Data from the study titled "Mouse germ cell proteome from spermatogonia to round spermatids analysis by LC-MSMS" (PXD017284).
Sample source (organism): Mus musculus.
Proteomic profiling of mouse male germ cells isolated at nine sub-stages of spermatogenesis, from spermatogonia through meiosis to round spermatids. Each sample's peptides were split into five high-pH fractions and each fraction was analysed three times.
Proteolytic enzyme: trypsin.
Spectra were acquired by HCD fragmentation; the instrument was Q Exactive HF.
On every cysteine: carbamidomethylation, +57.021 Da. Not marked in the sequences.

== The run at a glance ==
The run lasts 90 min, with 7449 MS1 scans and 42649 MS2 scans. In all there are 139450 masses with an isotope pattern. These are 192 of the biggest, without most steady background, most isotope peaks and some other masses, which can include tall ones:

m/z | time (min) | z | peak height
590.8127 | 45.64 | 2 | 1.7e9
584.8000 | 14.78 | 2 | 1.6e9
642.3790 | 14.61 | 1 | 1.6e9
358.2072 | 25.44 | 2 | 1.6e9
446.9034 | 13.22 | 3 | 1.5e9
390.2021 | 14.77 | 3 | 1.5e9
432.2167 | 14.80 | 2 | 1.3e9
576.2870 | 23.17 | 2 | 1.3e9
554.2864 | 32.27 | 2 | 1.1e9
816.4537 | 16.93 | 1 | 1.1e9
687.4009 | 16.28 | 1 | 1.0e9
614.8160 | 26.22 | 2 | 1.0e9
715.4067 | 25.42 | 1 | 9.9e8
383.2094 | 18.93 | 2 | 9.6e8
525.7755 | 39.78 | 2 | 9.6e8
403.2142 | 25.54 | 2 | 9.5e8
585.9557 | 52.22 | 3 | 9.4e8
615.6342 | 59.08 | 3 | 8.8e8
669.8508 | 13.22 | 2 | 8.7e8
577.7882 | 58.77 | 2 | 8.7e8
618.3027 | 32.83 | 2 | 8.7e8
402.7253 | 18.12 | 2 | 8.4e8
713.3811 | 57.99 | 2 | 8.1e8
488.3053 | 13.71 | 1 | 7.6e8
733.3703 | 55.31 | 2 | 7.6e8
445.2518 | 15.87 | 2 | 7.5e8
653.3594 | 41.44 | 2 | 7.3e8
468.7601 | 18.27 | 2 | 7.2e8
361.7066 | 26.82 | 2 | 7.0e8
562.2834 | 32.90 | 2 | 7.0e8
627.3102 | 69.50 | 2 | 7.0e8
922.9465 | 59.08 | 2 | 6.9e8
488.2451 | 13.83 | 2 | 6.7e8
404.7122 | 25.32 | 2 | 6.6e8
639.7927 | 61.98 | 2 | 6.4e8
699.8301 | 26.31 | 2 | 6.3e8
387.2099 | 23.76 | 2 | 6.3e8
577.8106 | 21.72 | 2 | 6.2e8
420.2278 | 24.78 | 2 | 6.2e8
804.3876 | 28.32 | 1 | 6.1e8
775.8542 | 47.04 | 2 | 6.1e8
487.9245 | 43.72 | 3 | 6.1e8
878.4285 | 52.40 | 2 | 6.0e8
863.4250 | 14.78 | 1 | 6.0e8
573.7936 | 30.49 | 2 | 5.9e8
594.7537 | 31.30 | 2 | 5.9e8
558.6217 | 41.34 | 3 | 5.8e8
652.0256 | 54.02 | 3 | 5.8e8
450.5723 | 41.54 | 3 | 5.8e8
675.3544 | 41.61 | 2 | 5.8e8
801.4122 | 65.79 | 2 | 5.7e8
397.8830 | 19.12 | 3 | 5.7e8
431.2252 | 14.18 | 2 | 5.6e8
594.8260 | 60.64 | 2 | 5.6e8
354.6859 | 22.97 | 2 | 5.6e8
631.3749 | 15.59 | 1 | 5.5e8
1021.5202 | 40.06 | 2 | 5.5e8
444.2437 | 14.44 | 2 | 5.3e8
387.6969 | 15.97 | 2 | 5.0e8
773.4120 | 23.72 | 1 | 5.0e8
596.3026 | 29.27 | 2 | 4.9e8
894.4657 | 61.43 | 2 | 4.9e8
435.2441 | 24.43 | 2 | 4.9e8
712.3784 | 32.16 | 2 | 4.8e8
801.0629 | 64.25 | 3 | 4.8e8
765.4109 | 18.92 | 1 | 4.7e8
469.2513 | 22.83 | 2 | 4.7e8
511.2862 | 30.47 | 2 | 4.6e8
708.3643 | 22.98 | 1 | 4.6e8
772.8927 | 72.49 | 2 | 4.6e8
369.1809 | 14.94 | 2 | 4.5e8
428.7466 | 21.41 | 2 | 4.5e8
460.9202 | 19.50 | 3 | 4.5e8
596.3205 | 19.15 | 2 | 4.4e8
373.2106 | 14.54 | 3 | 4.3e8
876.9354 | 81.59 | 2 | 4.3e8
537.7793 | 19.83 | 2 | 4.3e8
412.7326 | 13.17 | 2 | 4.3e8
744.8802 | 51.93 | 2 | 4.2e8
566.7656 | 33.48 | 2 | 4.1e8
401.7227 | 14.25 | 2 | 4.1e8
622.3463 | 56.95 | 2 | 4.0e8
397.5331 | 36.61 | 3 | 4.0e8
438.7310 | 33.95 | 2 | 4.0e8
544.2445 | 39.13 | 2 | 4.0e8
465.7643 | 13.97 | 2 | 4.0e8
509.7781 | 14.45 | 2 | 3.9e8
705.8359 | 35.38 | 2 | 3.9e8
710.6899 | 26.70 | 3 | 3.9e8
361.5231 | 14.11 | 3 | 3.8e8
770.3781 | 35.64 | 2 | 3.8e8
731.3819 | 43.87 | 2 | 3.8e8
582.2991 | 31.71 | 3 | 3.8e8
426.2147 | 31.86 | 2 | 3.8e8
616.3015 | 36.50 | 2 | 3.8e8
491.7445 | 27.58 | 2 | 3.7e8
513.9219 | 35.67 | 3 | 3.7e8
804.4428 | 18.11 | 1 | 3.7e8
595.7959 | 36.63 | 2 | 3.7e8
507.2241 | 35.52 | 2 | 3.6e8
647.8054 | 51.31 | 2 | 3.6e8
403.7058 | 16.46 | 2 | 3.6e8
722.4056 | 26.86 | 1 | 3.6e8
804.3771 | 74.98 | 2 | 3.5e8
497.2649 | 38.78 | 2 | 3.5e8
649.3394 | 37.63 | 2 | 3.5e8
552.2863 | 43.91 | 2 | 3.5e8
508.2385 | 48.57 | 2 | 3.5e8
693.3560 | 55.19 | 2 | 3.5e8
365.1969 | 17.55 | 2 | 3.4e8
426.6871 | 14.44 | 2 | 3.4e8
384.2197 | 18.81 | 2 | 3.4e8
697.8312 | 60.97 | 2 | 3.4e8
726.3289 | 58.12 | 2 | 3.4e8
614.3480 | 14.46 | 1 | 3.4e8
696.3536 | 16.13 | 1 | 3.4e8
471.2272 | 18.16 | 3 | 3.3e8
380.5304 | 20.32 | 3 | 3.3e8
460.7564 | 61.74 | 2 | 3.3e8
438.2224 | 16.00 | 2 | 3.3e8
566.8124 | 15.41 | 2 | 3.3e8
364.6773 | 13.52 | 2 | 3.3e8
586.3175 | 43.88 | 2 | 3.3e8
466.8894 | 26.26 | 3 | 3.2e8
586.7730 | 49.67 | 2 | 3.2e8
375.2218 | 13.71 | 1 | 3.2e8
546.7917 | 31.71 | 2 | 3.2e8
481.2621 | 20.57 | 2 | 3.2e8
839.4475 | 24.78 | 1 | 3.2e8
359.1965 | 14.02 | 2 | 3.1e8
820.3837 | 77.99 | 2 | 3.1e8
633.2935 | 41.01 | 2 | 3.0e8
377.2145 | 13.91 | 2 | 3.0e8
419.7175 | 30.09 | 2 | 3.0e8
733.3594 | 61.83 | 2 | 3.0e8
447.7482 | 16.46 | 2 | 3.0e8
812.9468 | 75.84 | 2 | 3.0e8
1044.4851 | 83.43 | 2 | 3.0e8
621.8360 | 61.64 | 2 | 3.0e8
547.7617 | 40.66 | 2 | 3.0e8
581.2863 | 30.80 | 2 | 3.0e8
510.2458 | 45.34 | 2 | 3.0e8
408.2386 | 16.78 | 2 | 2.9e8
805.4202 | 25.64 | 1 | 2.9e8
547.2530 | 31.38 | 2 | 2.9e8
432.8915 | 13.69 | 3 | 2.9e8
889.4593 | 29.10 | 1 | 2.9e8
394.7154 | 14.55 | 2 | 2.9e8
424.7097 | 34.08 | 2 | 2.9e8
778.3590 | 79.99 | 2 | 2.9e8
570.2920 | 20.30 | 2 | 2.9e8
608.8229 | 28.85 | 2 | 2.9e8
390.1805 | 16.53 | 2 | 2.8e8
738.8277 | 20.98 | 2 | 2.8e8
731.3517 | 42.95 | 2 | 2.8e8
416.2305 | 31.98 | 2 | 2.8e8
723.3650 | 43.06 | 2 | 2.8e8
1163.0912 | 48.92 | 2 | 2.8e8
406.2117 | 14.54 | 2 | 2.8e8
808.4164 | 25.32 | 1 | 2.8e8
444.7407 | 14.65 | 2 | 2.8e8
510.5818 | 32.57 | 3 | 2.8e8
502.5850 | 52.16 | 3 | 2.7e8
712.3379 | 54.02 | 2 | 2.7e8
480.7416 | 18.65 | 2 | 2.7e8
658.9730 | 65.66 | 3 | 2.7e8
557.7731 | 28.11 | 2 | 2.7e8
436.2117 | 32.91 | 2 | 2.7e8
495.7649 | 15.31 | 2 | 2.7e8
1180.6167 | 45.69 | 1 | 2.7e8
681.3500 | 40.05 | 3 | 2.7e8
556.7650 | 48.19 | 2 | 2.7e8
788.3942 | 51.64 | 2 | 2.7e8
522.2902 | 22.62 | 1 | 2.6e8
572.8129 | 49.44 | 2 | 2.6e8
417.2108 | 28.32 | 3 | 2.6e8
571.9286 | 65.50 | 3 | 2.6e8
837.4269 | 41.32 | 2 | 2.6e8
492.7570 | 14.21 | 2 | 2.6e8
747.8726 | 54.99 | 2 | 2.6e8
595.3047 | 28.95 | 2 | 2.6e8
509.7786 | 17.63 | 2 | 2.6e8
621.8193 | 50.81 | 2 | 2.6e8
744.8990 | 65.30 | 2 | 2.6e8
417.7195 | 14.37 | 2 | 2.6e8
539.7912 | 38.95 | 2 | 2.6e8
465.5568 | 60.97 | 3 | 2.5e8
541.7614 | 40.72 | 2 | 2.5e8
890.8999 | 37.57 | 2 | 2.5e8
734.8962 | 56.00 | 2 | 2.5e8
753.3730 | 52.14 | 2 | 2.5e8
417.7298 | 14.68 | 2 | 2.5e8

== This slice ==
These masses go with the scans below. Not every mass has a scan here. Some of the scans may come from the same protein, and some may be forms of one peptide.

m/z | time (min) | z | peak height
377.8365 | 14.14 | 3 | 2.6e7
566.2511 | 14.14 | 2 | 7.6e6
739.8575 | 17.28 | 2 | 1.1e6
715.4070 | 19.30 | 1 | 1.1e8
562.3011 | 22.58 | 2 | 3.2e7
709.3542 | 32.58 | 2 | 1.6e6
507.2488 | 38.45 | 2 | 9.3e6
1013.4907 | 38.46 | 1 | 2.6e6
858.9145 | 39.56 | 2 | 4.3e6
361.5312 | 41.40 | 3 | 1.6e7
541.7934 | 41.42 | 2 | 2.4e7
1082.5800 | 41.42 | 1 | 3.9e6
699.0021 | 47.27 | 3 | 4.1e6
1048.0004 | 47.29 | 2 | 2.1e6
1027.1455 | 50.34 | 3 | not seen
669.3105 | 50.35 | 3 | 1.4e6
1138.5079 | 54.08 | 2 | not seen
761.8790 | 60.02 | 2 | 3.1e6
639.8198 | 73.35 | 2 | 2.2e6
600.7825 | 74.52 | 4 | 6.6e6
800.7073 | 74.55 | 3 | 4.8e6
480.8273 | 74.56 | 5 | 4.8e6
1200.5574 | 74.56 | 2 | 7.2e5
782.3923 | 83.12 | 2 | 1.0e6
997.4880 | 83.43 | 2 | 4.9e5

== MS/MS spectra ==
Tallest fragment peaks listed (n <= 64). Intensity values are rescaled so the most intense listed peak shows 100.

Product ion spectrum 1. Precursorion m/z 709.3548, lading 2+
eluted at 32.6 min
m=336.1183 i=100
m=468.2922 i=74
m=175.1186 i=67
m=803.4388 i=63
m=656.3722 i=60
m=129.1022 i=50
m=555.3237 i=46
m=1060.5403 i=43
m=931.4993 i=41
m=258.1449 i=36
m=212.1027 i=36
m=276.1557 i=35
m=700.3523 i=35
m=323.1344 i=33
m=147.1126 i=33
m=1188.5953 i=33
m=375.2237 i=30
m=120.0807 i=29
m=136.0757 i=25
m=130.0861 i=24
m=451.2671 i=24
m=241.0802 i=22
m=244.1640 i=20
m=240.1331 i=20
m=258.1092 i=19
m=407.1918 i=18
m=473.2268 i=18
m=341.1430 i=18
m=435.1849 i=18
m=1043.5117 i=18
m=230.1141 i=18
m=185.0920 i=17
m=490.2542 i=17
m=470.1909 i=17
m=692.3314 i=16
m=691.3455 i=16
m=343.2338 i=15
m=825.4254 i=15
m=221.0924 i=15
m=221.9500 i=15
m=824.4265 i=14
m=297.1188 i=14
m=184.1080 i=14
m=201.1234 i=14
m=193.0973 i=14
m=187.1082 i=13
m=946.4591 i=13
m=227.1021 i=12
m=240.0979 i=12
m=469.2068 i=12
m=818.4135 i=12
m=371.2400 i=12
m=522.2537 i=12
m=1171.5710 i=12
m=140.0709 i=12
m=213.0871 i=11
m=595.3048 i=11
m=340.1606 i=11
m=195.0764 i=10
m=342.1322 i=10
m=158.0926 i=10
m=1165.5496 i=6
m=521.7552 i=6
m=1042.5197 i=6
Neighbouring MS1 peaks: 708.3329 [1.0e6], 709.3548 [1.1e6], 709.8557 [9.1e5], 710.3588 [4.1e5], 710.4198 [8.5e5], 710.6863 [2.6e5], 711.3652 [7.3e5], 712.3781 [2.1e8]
Annotated peaks: 120.0807 imm(F) | 158.0926 y_1-17 | 175.1186 y_1 | 185.0920 int(SP) | 212.1027 b_2-18 | 213.0871 b_2-17 | 230.1141 b_2 | 240.0979 int(QE-18) | 258.1092 int(QE) | 340.1606 b_3-18 | 341.1430 b_3-17 | 371.2400 y_3 | 451.2671 y_4-17 | 468.2922 y_4 | 469.2068 b_4-18 | 470.1909 b_4-17 | 555.3237 y_5 | 656.3722 y_6 | 700.3523 prec-18^2 | 803.4388 y_7 | 931.4993 y_8 | 1043.5117 y_9-17 | 1060.5403 y_9 | 1171.5710 y_10-17 | 1188.5953 y_10
Assignment: QTQEQFTSPPVR
Reliability: firm, 99%
Protein: Protein TALPID3 (Talpid3, E9PV87)

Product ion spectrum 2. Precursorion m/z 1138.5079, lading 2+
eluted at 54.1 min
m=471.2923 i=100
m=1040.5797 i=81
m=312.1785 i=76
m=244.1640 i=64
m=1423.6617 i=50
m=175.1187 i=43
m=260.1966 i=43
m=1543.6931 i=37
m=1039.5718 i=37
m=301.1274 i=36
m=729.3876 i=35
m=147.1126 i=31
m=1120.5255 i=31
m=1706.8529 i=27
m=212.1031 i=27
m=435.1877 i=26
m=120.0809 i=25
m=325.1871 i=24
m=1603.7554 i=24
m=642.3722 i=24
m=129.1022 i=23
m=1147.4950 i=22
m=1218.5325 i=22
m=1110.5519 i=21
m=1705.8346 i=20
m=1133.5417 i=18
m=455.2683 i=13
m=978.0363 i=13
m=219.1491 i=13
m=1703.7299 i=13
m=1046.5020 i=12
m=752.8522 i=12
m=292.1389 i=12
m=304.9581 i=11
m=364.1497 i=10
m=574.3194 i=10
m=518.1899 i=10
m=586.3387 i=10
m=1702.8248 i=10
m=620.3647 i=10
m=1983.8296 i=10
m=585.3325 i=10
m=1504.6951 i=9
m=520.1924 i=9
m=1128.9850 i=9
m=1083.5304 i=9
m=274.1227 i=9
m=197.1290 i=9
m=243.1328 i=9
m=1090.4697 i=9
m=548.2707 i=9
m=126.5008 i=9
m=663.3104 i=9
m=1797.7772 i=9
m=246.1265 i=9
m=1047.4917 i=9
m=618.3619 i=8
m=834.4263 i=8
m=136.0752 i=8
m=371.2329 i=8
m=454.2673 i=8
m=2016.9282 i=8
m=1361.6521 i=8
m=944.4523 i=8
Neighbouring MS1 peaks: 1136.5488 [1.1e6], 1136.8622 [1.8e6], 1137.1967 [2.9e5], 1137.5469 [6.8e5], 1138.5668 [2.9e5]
Annotated peaks: 120.0809 imm(F) | 175.1187 y_1 | 243.1328 b_2 | 312.1785 y_2 | 1090.4697 y_9 | 1147.4950 y_10 | 1218.5325 y_11 | 1543.6931 y_14 | 1703.7299 y_15
Assignment: ELESLCPVEAGPGTCTFDHR as its M+1 isotope
Reliability: good, 90%
Protein: 2',5'-phosphodiesterase 12 (Pde12, Q3TIU4)

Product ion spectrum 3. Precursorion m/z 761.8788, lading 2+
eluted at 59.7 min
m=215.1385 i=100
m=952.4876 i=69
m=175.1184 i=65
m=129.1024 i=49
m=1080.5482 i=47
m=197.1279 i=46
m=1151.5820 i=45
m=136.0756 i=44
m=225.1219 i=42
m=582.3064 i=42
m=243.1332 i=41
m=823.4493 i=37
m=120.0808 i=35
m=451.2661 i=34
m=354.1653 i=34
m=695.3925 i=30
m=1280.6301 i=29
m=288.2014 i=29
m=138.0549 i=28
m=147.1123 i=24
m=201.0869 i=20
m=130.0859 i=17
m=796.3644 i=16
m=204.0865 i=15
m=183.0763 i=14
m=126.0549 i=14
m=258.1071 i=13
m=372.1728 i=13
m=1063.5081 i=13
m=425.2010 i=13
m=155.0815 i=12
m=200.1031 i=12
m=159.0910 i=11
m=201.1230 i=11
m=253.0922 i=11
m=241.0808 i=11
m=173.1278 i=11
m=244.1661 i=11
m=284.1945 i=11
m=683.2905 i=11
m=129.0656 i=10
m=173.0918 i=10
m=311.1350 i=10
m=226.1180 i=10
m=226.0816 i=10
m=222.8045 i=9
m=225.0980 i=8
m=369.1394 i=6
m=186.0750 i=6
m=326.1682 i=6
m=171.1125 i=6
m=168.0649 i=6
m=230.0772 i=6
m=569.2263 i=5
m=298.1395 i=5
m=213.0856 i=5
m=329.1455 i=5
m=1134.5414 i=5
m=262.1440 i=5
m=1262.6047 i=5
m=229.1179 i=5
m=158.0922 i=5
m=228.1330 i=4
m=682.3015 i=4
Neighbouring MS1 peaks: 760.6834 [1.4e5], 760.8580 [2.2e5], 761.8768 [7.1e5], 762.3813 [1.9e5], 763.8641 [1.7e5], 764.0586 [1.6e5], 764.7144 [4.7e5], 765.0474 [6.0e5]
Annotated peaks: 136.0756 imm(Y) | 158.0922 y_1-17 | 173.0918 int(EA-28) | 175.1184 y_1 | 183.0763 int(EA-18) | 200.1031 int(AQ) | 201.0869 int(EA) | 215.1385 a_2 | 225.1219 b_2-18 | 243.1332 b_2 | 258.1071 int(QE) | 288.2014 y_2 | 311.1350 int(EAQ-18) | 329.1455 int(EAQ) | 354.1653 b_3-18 | 372.1728 b_3 | 425.2010 b_4-18 | 451.2661 y_3 | 582.3064 y_4 | 682.3015 b_6-18 | 683.2905 b_6-17 | 695.3925 y_5 | 823.4493 y_6 | 952.4876 y_7 | 1063.5081 y_8-17 | 1080.5482 y_8 | 1151.5820 y_9 | 1262.6047 y_10-18 | 1280.6301 y_10
Assignment: ELEAQEQIMYIR
Reliability: firm, 99%
Protein: Centrosomal protein of 112 kDa (Cep112, Q5PR68)

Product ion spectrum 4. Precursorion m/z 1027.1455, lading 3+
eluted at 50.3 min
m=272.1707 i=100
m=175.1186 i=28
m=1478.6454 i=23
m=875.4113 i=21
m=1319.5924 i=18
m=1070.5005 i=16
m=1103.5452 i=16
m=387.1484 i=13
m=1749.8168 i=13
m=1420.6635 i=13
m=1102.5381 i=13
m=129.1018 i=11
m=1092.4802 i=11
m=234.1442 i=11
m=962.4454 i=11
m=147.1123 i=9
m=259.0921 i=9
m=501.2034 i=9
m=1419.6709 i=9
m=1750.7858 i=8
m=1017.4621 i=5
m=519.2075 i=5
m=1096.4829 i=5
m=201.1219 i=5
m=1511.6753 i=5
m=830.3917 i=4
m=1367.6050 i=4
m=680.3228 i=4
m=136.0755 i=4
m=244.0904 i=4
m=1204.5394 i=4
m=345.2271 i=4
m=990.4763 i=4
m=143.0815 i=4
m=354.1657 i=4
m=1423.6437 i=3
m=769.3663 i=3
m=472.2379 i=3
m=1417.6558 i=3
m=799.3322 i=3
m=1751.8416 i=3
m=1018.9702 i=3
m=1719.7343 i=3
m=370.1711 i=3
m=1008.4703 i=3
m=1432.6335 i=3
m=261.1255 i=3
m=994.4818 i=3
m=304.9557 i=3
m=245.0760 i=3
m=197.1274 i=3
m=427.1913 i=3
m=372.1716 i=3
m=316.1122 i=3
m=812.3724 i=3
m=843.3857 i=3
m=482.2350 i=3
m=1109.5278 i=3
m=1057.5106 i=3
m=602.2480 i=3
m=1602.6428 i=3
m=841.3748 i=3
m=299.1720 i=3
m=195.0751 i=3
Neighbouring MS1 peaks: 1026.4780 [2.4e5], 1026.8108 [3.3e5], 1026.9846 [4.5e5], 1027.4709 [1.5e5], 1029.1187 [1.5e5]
Annotated peaks: 136.0755 imm(Y) | 143.0815 b_2 | 175.1186 y_1 | 201.1219 int(IS) | 245.0760 int(ED) | 272.1707 y_2 | 316.1122 int(AED) | 370.1711 y_3-17 | 387.1484 b_4 | 812.3724 b_9 | 875.4113 y_16^2 | 1070.5005 y_9 | 1749.8168 y_16
Assignment: AAEDISAGPSGQMLPPTSPAEPSYQHADPR as its M+2 isotope
Reliability: tentative, 60%
Could also be: none of these [tentative, 40%]
Protein: Protein TALPID3 (Talpid3, E9PV87), if the peptide is right

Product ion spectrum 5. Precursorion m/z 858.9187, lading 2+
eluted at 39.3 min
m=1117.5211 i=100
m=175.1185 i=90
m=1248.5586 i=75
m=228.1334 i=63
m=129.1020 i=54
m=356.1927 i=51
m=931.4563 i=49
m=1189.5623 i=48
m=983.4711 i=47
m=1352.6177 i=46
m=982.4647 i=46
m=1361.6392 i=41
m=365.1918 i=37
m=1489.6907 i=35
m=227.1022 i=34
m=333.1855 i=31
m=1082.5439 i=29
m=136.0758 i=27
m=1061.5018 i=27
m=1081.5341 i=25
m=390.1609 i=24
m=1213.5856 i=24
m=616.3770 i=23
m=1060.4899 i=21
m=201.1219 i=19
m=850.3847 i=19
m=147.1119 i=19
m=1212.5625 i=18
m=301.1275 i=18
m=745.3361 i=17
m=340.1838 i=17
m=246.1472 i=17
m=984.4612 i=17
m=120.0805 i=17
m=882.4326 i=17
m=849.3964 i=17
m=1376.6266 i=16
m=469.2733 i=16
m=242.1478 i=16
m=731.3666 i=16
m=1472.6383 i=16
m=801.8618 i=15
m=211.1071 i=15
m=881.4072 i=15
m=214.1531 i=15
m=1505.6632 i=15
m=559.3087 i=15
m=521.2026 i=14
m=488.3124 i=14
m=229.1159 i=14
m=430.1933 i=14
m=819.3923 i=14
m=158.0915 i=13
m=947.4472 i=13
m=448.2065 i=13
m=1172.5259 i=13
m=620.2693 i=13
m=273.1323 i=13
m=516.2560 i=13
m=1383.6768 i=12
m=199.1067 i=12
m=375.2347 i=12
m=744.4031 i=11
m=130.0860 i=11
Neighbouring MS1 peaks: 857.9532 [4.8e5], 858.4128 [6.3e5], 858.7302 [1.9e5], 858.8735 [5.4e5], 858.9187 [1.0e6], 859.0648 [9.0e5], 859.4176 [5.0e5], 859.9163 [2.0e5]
Annotated peaks: 158.0915 y_1-17 | 175.1185 y_1 | 211.1071 b_2-17 | 228.1334 b_2 | 356.1927 b_3 | 469.2733 b_4 | 731.3666 y_6 | 931.4563 y_8 | 1060.4899 y_9 | 1061.5018 y_9 M+1 | 1117.5211 y_10 | 1248.5586 y_11 | 1361.6392 y_12 | 1489.6907 y_13
Assignment: VQQLMGEAENSNLQR
Reliability: firm, 99%
Protein: Centrosomal protein of 112 kDa (Cep112, Q5PR68)

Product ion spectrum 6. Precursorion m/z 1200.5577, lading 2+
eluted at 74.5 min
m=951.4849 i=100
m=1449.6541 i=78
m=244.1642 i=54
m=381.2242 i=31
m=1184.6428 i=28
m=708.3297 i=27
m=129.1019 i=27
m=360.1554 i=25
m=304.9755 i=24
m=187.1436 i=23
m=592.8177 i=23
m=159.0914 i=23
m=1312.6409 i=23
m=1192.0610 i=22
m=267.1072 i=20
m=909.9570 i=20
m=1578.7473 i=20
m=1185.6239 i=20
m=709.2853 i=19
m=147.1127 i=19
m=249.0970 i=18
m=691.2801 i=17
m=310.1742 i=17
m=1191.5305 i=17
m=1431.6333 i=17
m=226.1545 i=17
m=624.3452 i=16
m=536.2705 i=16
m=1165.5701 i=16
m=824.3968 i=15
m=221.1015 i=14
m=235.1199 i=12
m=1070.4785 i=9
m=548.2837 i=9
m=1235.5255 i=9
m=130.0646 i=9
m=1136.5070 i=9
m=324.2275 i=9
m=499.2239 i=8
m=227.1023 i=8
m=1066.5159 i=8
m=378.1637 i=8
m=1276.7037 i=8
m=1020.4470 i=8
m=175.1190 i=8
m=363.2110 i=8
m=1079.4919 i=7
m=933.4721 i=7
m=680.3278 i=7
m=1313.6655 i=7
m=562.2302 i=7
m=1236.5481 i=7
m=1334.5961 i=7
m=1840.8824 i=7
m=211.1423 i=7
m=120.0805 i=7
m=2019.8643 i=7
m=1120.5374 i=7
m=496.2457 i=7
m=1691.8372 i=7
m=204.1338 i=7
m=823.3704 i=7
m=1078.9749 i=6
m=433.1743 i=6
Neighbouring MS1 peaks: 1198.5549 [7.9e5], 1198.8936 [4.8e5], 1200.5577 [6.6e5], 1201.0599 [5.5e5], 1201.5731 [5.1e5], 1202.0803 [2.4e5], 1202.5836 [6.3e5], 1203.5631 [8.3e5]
Annotated peaks: 120.0805 imm(F) | 129.1019 y_1-18 | 147.1127 y_1 | 226.1545 y_2-18 | 235.1199 int(HP) | 244.1642 y_2 | 249.0970 int(EH-18) | 267.1072 int(EH) | 360.1554 b_3-18 | 363.2110 y_3-18 | 378.1637 b_3 | 381.2242 y_3 | 433.1743 int(TMAE) | 496.2457 y_4 | 499.2239 int(HFVD) | 562.2302 b_5-18 | 624.3452 y_5 | 691.2801 b_6-18 | 708.3297 int(PTEKDH) | 709.2853 b_6 | 933.4721 y_8-18 | 951.4849 y_8 | 1066.5159 y_9 | 1070.4785 b_9-18 | 1078.9749 b_18^2 | 1165.5701 y_10 | 1191.5305 prec-18^2 | 1192.0610 prec-17^2 | 1235.5255 b_10 | 1312.6409 y_11 | 1334.5961 b_11 | 1431.6333 b_12-18 | 1449.6541 b_12 | 1578.7473 y_13 | 1691.8372 y_14 | 2019.8643 b_17
Assignment: EFTMAEIEHFVDPTEKDHPK
Reliability: firm, 99%
Protein: Glycine--tRNA ligase (Gars1, Q9CZD3)

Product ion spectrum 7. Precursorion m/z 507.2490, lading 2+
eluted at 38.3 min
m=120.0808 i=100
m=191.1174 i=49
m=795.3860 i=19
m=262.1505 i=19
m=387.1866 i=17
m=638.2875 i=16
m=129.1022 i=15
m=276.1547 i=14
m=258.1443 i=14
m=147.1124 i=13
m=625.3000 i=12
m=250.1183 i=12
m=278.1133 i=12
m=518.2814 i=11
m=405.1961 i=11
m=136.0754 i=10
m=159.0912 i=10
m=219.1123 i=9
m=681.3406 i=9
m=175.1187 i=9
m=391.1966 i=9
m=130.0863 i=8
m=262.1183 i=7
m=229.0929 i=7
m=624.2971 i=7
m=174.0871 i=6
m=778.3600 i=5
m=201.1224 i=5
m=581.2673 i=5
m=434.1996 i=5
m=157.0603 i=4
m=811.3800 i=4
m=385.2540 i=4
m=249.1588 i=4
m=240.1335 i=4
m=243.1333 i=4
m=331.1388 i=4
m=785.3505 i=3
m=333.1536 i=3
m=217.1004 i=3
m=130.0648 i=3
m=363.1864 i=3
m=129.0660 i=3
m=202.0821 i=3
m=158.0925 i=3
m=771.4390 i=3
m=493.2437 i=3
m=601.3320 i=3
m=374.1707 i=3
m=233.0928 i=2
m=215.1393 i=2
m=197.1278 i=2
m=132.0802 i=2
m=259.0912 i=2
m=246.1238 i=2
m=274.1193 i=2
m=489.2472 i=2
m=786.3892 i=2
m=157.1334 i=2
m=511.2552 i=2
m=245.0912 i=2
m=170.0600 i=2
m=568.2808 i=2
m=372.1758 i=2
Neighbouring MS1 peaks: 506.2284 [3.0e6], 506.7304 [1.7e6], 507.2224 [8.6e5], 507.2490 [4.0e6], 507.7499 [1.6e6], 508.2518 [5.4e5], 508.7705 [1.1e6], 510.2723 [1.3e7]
Annotated peaks: 120.0808 imm(F) | 129.1022 y_1-18 | 130.0863 y_1-17 | 136.0754 imm(Y) | 147.1124 y_1 | 191.1174 a_2 | 215.1393 int(IE-28) | 219.1123 b_2 | 243.1333 int(IE) | 250.1183 int(NY-28) | 258.1443 y_2-18 | 259.0912 int(EE) | 262.1183 int(FN) | 276.1547 y_2 | 278.1133 int(NY) | 333.1536 b_3 | 372.1758 int(IEE) | 387.1866 y_3-18 | 391.1966 int(NYI) | 405.1961 y_3 | 518.2814 y_4 | 681.3406 y_5 | 778.3600 y_6-17 | 795.3860 y_6
Assignment: AFNYIEEK
Reliability: firm, 99%
Protein: UDP-glucose:glycoprotein glucosyltransferase 1 (Uggt2, E9Q4X2)

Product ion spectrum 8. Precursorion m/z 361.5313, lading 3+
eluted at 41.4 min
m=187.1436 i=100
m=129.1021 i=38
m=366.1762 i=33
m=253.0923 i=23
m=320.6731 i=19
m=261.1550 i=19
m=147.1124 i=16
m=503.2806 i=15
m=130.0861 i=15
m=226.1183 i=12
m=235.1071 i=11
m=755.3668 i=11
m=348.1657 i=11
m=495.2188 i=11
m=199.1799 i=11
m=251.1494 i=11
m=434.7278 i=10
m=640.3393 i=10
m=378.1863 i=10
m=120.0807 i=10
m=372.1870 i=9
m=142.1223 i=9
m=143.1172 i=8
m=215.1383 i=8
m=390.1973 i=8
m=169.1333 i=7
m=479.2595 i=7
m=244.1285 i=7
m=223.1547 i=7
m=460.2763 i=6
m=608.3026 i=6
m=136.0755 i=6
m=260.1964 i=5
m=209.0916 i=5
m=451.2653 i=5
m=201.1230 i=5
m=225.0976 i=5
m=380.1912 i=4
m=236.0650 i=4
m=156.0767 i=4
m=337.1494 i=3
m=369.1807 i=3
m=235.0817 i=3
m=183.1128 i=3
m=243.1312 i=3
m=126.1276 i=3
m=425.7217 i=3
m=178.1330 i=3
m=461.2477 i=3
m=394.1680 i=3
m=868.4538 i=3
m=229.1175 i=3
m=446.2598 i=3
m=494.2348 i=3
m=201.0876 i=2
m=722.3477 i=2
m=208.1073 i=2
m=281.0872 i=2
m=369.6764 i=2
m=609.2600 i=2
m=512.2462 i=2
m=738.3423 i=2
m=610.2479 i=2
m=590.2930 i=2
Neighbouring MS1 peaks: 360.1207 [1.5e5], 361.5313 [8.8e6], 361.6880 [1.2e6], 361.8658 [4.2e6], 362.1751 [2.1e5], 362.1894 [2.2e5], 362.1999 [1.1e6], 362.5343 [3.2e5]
Annotated peaks: 129.1021 y_1-18 | 130.0861 y_1-17 | 147.1124 y_1 | 187.1436 a_2 | 201.1230 int(LD-28) | 215.1383 b_2 | 223.1547 int(HL-28) | 225.0976 int(DH-28) | 229.1175 int(LD) | 243.1312 int(LE) | 244.1285 y_2-17 | 251.1494 int(HL) | 253.0923 int(DH) | 261.1550 y_2 | 320.6731 y_5^2 | 366.1762 int(LDH) | 369.1807 y_6-18^2 | 369.6764 y_6-17^2 | 372.1870 y_3-18 | 378.1863 y_6^2 | 380.1912 int(HLE) | 390.1973 y_3 | 425.7217 y_7-18^2 | 434.7278 y_7^2 | 479.2595 int(LLDH) | 494.2348 int(HLEN) | 495.2188 int(DHLE) | 503.2806 y_4 | 640.3393 y_5 | 738.3423 y_6-17 | 755.3668 y_6 | 868.4538 y_7
Assignment: TLLDHLENK
Reliability: firm, 99%
Protein: UDP-glucose:glycoprotein glucosyltransferase 1 (Uggt2, E9Q4X2)

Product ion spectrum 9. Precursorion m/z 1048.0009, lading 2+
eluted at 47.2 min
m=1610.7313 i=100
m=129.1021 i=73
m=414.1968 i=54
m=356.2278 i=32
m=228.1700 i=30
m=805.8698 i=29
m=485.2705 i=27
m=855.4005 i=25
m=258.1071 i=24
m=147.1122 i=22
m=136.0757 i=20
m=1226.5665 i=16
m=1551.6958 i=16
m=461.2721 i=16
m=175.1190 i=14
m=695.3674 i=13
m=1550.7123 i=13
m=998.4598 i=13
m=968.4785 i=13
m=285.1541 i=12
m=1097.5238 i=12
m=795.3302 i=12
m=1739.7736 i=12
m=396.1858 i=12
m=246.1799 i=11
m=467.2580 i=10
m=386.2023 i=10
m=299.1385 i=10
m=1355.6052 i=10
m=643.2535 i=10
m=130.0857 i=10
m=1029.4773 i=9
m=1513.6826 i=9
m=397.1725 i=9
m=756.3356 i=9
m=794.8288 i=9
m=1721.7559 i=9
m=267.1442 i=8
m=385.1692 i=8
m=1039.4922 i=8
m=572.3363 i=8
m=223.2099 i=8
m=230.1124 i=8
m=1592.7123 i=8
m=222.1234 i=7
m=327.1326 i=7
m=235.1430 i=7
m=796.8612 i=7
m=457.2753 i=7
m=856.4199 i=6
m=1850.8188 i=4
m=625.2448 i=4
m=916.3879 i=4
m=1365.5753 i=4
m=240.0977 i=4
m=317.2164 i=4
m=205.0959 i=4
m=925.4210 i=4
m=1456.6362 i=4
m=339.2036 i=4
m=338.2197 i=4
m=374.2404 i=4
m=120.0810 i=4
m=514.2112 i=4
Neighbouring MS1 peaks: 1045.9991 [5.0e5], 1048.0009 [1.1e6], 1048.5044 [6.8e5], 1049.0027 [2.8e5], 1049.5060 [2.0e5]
Annotated peaks: 120.0810 imm(F) | 129.1021 y_1-18 | 130.0857 y_1-17 | 147.1122 y_1 | 228.1700 b_2 | 230.1124 int(QE-28) | 240.0977 int(QE-18) | 246.1799 y_2 | 258.1071 int(QE) | 317.2164 y_3 | 338.2197 b_3-18 | 339.2036 b_3-17 | 356.2278 b_3 | 374.2404 y_4 | 385.1692 int(EPGT) | 386.2023 int(KQE) | 457.2753 a_4 | 461.2721 y_5 | 467.2580 b_4-18 | 485.2705 b_4 | 514.2112 int(PGTEE) | 643.2535 int(PGTEEE) | 695.3674 y_7 | 796.8612 y_15-18^2 | 805.8698 y_15^2 | 855.4005 y_8 | 925.4210 b_17^2 | 968.4785 y_9 | 1039.4922 prec-17^2 | 1097.5238 y_10 | 1226.5665 y_11 | 1355.6052 y_12 | 1513.6826 y_14 | 1592.7123 y_15-18 | 1610.7313 y_15 | 1721.7559 b_15 | 1739.7736 y_16 | 1850.8188 y_17-17
Assignment: VKQEPGTEEEICSFSGAVK
Reliability: firm, 99%
Protein: E3 ubiquitin-protein ligase TRIM33 (Trim33, Q99PP7)

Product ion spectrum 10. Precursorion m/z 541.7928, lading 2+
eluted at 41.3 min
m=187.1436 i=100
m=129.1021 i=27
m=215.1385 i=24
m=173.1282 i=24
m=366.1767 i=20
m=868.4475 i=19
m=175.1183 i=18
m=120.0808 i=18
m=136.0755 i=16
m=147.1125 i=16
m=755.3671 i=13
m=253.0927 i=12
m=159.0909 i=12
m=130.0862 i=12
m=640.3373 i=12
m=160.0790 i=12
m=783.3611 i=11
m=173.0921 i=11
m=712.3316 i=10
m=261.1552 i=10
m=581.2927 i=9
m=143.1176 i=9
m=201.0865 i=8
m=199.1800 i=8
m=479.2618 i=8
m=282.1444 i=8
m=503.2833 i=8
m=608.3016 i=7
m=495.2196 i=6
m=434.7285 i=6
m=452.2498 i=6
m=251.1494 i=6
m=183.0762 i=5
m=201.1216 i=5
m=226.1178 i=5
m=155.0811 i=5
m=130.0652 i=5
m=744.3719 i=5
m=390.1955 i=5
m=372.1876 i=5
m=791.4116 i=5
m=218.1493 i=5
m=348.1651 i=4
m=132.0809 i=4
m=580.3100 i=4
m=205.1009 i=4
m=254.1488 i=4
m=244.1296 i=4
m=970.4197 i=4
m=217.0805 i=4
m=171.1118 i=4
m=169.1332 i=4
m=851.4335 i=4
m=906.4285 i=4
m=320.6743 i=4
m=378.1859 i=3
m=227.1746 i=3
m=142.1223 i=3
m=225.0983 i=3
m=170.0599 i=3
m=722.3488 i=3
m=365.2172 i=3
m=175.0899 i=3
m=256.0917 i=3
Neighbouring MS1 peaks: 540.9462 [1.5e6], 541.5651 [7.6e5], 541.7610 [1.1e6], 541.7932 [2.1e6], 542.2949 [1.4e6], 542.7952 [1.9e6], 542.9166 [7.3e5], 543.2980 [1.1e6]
Same neutral mass as scan 8, at another charge and at about the same time. Shared peaks include that scan's y_3, y_4, y_5, y_5^2, y_6, y_6^2, y_7 and y_7^2.
Annotated peaks: 129.1021 y_1-18 | 130.0862 y_1-17 | 147.1125 y_1 | 187.1436 a_2 | 199.1800 int(LL-28) | 215.1385 b_2 | 225.0983 int(DH-28) | 227.1746 int(LL) | 244.1296 y_2-17 | 251.1494 int(HL) | 253.0927 int(DH) | 261.1552 y_2 | 320.6743 y_5^2 | 366.1767 int(LDH) | 372.1876 y_3-18 | 378.1859 y_6^2 | 390.1955 y_3 | 434.7285 y_7^2 | 479.2618 int(LLDH) | 495.2196 int(DHLE) | 503.2833 y_4 | 580.3100 b_5 | 640.3373 y_5 | 755.3671 y_6 | 851.4335 y_7-17 | 868.4475 y_7
Assignment: TLLDHLENK
Reliability: firm, 99%
Protein: UDP-glucose:glycoprotein glucosyltransferase 1 (Uggt2, E9Q4X2)
Probable second peptide in the scan: EAVAMESFAK [z=2] - 201.0865 b_2 | 218.1493 y_2 | 365.2172 y_3 | 452.2498 y_4 | 581.2927 y_5 | 712.3316 y_6

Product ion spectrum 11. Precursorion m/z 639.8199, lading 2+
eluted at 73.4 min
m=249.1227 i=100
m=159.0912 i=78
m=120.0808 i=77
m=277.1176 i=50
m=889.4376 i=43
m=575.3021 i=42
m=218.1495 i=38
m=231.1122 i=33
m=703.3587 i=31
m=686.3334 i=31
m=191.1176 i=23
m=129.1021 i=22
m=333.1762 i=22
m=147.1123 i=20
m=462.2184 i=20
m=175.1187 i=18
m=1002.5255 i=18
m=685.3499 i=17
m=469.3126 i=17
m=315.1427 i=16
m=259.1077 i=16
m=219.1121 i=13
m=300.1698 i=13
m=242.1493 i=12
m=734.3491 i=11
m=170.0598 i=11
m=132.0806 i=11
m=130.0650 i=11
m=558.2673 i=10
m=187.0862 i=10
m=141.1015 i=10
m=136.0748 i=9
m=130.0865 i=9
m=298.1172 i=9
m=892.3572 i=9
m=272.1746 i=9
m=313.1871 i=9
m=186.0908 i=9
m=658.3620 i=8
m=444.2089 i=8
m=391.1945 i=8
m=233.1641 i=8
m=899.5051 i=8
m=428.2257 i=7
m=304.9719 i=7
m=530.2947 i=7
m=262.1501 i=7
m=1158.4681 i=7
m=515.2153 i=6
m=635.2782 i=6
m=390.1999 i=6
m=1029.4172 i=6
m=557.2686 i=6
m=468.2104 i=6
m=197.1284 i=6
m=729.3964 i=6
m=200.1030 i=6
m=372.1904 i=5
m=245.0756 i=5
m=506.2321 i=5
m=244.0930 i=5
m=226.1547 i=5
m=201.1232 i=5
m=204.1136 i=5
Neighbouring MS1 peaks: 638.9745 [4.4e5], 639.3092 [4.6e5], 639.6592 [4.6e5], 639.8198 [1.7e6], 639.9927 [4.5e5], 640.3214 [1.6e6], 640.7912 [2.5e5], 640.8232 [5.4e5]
Annotated peaks: 120.0808 imm(F) | 129.1021 y_1-18 | 130.0865 y_1-17 | 147.1123 y_1 | 159.0912 imm(W) | 201.1232 y_2-17 | 218.1495 y_2 | 242.1493 int(QL) | 245.0756 int(ED) | 249.1227 a_2 | 259.1077 b_2-18 | 272.1746 int(LW-28) | 277.1176 b_2 | 300.1698 int(LW) | 315.1427 int(WQ) | 333.1762 y_3 | 372.1904 b_3-18 | 390.1999 b_3 | 428.2257 int(LWQ) | 444.2089 y_4-18 | 462.2184 y_4 | 557.2686 int(WQLE) | 558.2673 b_4-18 | 575.3021 y_5 | 685.3499 y_6-18 | 686.3334 b_5-18 | 703.3587 y_6 | 889.4376 y_7 | 1002.5255 y_8
Assignment: EFLWQLEDAK
Reliability: firm, 99%
Protein: Centrosomal protein of 112 kDa (Cep112, Q5PR68)

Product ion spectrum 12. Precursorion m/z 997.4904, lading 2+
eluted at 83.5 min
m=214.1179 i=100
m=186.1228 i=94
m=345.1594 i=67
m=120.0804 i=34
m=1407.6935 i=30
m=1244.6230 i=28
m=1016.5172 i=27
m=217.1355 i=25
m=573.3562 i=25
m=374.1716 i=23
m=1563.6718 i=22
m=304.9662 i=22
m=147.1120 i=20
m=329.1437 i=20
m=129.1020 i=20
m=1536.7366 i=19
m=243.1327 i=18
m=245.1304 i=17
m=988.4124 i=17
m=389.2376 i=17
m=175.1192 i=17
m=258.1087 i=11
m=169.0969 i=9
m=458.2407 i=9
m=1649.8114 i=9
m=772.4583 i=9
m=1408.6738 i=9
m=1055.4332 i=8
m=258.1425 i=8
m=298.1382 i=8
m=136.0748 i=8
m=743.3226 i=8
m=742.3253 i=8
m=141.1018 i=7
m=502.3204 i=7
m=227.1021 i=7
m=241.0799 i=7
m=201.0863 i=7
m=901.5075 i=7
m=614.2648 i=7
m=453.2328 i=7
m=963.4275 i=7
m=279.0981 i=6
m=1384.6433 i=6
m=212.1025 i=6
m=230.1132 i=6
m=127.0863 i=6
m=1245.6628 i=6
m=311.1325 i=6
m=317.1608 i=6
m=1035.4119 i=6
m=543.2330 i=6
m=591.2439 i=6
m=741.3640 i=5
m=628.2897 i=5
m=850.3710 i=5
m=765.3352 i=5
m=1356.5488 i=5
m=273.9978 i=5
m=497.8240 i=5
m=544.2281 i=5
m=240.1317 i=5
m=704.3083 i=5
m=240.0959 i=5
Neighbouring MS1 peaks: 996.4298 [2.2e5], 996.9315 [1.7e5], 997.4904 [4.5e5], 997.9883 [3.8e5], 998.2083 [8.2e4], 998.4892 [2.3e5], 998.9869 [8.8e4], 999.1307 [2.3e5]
Annotated peaks: 129.1020 y_1-18 | 136.0748 imm(Y) | 147.1120 y_1 | 186.1228 a_2 | 201.0863 int(EA) | 214.1179 b_2 | 217.1355 int(ML-28) | 243.1327 int(LE) | 245.1304 int(ML) | 258.1425 y_2-18 | 279.0981 int(YD) | 311.1325 int(EAQ-18) | 317.1608 a_3 | 329.1437 int(EAQ) | 345.1594 b_3 | 374.1716 int(MLE) | 389.2376 y_3 | 458.2407 b_4 | 502.3204 y_4 | 573.3562 y_5 | 772.4583 y_7 | 1016.5172 y_9 | 1244.6230 y_11 | 1407.6935 y_12 | 1536.7366 y_13 | 1649.8114 y_14
Assignment: NVMLEYDIDEAQALLEK
Reliability: firm, 99%
Protein: Prefoldin subunit 3 (Vbp1, P61759)

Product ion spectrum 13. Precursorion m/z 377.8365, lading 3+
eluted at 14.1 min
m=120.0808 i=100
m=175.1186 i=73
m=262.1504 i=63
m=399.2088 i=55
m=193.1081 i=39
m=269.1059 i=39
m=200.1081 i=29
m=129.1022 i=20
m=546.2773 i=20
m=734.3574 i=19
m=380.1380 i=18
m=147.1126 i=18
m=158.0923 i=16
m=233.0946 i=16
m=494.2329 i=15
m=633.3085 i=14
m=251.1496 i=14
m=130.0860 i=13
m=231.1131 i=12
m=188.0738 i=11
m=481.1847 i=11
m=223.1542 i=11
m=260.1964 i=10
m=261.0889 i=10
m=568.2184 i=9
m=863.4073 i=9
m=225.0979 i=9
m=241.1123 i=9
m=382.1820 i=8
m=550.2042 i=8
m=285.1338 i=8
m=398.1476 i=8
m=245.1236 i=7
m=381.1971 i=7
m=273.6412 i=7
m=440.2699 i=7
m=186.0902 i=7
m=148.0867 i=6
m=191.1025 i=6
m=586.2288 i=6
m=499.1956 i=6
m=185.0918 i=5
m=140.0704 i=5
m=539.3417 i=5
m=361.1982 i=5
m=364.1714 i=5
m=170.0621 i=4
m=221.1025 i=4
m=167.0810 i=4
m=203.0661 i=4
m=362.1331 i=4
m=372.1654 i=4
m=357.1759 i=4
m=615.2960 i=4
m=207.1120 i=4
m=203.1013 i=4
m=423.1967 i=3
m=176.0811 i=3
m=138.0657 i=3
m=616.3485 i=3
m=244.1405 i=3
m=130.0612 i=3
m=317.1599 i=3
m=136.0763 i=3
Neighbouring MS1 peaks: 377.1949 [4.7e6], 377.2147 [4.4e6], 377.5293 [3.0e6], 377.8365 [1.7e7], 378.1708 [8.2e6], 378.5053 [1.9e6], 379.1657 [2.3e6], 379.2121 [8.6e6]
Annotated peaks: 120.0808 imm(F) | 158.0923 y_1-17 | 175.1186 y_1 | 191.1025 y_3-18^2 | 200.1081 y_3^2 | 225.0979 int(HS) | 233.0946 int(ME-28) | 241.1123 a_2 | 244.1405 y_2-18 | 245.1236 y_2-17 | 261.0889 int(ME) | 262.1504 y_2 | 269.1059 b_2 | 273.6412 y_4^2 | 285.1338 int(FH) | 317.1599 y_5^2 | 372.1654 prec-17^3 | 380.1380 b_3-18 | 381.1971 y_3-18 | 382.1820 y_3-17 | 398.1476 b_3 | 399.2088 y_3 | 423.1967 y_7-18^2 | 481.1847 b_4-18 | 499.1956 b_4 | 546.2773 y_4 | 568.2184 b_5-18 | 586.2288 b_5 | 615.2960 y_5-18 | 633.3085 y_5 | 734.3574 y_6
Assignment: HMETSFHSR
Reliability: firm, 99%
Protein: UDP-glucose:glycoprotein glucosyltransferase 1 (Uggt2, E9Q4X2)

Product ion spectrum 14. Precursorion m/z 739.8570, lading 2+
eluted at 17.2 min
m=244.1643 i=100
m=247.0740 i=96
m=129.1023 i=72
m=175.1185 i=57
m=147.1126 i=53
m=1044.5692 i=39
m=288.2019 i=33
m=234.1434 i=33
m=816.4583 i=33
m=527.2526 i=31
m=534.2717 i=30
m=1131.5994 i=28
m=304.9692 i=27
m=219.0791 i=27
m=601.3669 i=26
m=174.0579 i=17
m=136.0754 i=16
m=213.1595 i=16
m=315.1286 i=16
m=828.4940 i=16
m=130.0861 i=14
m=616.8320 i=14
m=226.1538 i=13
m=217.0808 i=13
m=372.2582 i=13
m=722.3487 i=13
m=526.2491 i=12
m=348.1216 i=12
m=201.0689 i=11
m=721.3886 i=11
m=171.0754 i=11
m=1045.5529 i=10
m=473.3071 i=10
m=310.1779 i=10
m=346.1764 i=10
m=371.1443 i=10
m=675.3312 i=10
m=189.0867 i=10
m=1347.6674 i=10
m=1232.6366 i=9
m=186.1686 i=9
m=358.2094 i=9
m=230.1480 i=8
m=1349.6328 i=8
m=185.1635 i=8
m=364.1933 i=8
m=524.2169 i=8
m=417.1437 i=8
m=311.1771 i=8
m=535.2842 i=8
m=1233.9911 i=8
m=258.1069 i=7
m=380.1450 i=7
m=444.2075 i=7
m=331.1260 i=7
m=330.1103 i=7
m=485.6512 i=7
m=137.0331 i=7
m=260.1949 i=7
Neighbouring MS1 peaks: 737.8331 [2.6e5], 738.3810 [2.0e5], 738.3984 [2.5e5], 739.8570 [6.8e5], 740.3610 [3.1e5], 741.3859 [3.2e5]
Annotated peaks: 129.1023 y_1-18 | 130.0861 y_1-17 | 147.1126 y_1 | 171.0754 int(TS-18) | 189.0867 int(TS) | 217.0808 int(DT) | 219.0791 a_2 | 226.1538 y_2-18 | 230.1480 int(TK) | 244.1643 y_2 | 247.0740 b_2 | 330.1103 b_3-18 | 331.1260 int(SEN) | 348.1216 b_3 | 358.2094 int(QTK) | 372.2582 y_3 | 417.1437 b_4-18 | 444.2075 int(SENI) | 473.3071 y_4 | 601.3669 y_5 | 616.8320 y_11^2 | 828.4940 y_7 | 1044.5692 y_9 | 1131.5994 y_10 | 1232.6366 y_11 | 1347.6674 y_12
Assignment: MDTSSENIQTKPK
Reliability: firm, 99%
Protein: Glutamate-rich protein 6 (Erich6, D3Z6S9)

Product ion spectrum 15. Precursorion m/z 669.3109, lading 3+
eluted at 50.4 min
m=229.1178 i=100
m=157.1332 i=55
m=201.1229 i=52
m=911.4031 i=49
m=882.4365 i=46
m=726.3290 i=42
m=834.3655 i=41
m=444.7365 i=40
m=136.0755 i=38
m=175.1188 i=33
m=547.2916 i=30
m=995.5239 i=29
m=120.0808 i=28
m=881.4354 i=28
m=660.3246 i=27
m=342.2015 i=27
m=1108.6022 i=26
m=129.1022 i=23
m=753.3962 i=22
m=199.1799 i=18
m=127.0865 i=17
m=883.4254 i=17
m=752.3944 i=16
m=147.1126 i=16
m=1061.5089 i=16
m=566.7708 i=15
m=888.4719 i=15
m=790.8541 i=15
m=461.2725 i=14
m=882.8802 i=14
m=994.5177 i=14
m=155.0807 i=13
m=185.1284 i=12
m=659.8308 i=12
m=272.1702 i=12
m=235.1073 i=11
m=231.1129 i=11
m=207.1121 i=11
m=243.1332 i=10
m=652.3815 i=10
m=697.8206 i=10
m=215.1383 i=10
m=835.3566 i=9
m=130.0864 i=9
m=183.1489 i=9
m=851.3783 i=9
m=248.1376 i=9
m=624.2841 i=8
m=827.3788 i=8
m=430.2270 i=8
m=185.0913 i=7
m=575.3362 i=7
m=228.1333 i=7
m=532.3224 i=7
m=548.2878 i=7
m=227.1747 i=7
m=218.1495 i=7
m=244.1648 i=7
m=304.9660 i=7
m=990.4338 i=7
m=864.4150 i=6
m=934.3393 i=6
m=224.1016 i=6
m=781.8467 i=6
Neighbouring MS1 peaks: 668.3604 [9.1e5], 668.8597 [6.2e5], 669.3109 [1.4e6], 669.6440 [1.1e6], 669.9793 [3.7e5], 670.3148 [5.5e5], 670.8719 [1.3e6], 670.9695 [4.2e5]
Annotated peaks: 120.0808 imm(F) | 157.1332 a_2 | 175.1188 y_1 | 185.1284 b_2 | 272.1702 y_2 | 444.7365 y_7^2 | 566.7708 y_9^2 | 575.3362 y_4 | 624.2841 y_10^2 | 697.8206 y_11^2 | 726.3290 y_12^2 | 781.8467 y_13-18^2 | 790.8541 y_13^2 | 834.3655 y_14^2 | 882.8802 y_15^2 | 888.4719 y_7 | 911.4031 y_16^2
Assignment: AIGPSEGFDEDSPEFRPR
Reliability: firm, 99%
Protein: Glutamate-rich protein 6 (Erich6, D3Z6S9)
Probable second peptide in the scan: VELIEYQSNIK [z=2] - 147.1126 y_1 | 229.1178 b_2 | 342.2015 b_3 | 461.2725 y_4 | 752.3944 y_6 | 881.4354 y_7 | 994.5177 y_8

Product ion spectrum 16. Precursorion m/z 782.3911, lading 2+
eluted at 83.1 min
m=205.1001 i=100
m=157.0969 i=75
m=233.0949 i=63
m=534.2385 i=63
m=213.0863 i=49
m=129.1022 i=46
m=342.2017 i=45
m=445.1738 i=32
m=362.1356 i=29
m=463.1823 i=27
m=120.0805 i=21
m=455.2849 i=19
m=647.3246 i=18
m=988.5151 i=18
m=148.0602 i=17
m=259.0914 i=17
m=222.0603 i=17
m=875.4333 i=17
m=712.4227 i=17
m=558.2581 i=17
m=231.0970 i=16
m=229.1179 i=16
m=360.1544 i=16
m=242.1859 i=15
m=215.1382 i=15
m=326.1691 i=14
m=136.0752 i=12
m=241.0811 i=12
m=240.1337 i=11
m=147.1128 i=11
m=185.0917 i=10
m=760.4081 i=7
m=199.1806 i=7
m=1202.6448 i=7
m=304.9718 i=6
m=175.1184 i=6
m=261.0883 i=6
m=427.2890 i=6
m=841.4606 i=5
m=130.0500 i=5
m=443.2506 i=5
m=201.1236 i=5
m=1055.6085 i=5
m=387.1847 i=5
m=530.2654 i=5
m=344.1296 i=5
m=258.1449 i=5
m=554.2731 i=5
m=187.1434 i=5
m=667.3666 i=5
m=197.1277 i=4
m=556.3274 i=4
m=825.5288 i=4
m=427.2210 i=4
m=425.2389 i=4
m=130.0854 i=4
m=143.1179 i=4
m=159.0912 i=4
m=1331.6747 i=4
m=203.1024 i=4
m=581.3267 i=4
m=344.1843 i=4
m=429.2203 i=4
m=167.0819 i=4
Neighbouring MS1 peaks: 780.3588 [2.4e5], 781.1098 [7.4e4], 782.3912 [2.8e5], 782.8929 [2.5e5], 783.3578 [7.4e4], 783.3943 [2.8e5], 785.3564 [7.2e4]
Annotated peaks: 130.0500 y_1-18 | 148.0602 y_1 | 187.1434 int(TI-28) | 197.1277 int(TI-18) | 201.1236 int(ID-28) | 203.1024 int(ET-28) | 205.1001 a_2 | 213.0863 int(ET-18) | 215.1382 int(TI) | 229.1179 int(ID) | 231.0970 int(ET) | 233.0949 b_2 | 240.1337 int(KE-18) | 242.1859 int(IK) | 258.1449 int(KE) | 259.0914 y_2-18 | 261.0883 int(ME) | 342.2017 int(IID) | 344.1296 b_3-18 | 362.1356 b_3 | 387.1847 int(KEE) | 429.2203 y_7-18^2 | 443.2506 int(TIID) | 445.1738 b_4-18 | 455.2849 int(IIDL) | 463.1823 b_4 | 534.2385 y_4 | 558.2581 b_5-18 | 647.3246 y_5 | 760.4081 y_6 | 875.4333 y_7 | 988.5151 y_8 | 1202.6448 y_10 | 1331.6747 y_11
Assignment: TMETIIDLIKEEE
Reliability: firm, 99%
Protein: Glutamate-rich protein 6 (Erich6, D3Z6S9)

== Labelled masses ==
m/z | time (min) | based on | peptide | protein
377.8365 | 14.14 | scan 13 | HMETSFHSR | Uggt2
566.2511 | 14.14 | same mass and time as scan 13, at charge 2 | HMETSFHSR | Uggt2
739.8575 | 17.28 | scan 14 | MDTSSENIQTKPK | Erich6
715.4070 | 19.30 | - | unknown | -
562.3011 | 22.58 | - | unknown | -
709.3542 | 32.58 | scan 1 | QTQEQFTSPPVR | Talpid3
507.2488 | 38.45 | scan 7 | AFNYIEEK | Uggt2
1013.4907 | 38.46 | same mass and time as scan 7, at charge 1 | AFNYIEEK | Uggt2
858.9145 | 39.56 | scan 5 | VQQLMGEAENSNLQR | Cep112
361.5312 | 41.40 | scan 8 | TLLDHLENK | Uggt2
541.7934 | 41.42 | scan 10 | TLLDHLENK | Uggt2
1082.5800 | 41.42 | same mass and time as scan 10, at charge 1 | TLLDHLENK | Uggt2
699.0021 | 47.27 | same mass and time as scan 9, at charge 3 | VKQEPGTEEEICSFSGAVK | Trim33
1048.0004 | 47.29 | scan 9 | VKQEPGTEEEICSFSGAVK | Trim33
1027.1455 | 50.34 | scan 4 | AAEDISAGPSGQMLPPTSPAEPSYQHADPR as its M+2 isotope (uncertain) | Talpid3, if the peptide is right
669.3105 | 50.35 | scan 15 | AIGPSEGFDEDSPEFRPR | Erich6
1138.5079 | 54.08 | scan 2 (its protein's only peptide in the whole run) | ELESLCPVEAGPGTCTFDHR as its M+1 isotope | Pde12 (rests on one peptide)
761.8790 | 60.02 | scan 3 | ELEAQEQIMYIR | Cep112
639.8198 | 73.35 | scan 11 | EFLWQLEDAK | Cep112
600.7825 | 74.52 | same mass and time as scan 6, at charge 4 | EFTMAEIEHFVDPTEKDHPK | Gars1
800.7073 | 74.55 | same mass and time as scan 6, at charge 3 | EFTMAEIEHFVDPTEKDHPK | Gars1
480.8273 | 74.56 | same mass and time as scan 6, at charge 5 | EFTMAEIEHFVDPTEKDHPK | Gars1
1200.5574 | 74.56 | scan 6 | EFTMAEIEHFVDPTEKDHPK | Gars1
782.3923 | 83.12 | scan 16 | TMETIIDLIKEEE | Erich6
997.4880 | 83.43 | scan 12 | NVMLEYDIDEAQALLEK | Vbp1

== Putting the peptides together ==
- Scans 3, 5 and 11: 3 peptides of Centrosomal protein of 112 kDa (Cep112, Q5PR68). These scans cover residues 416-430, 644-653 and 892-903 of its 954 residues.
- Scans 7, 8, 10 and 13: 3 peptides of UDP-glucose:glycoprotein glucosyltransferase 1 (Uggt2, E9Q4X2). These scans cover residues 531-538, 753-761 and 1485-1493 of its 1504 residues.
- Scans 14, 15 and 16: 3 peptides of Glutamate-rich protein 6 (Erich6, D3Z6S9). These scans cover residues 111-128, 329-341 and 701-713 of its 713 residues.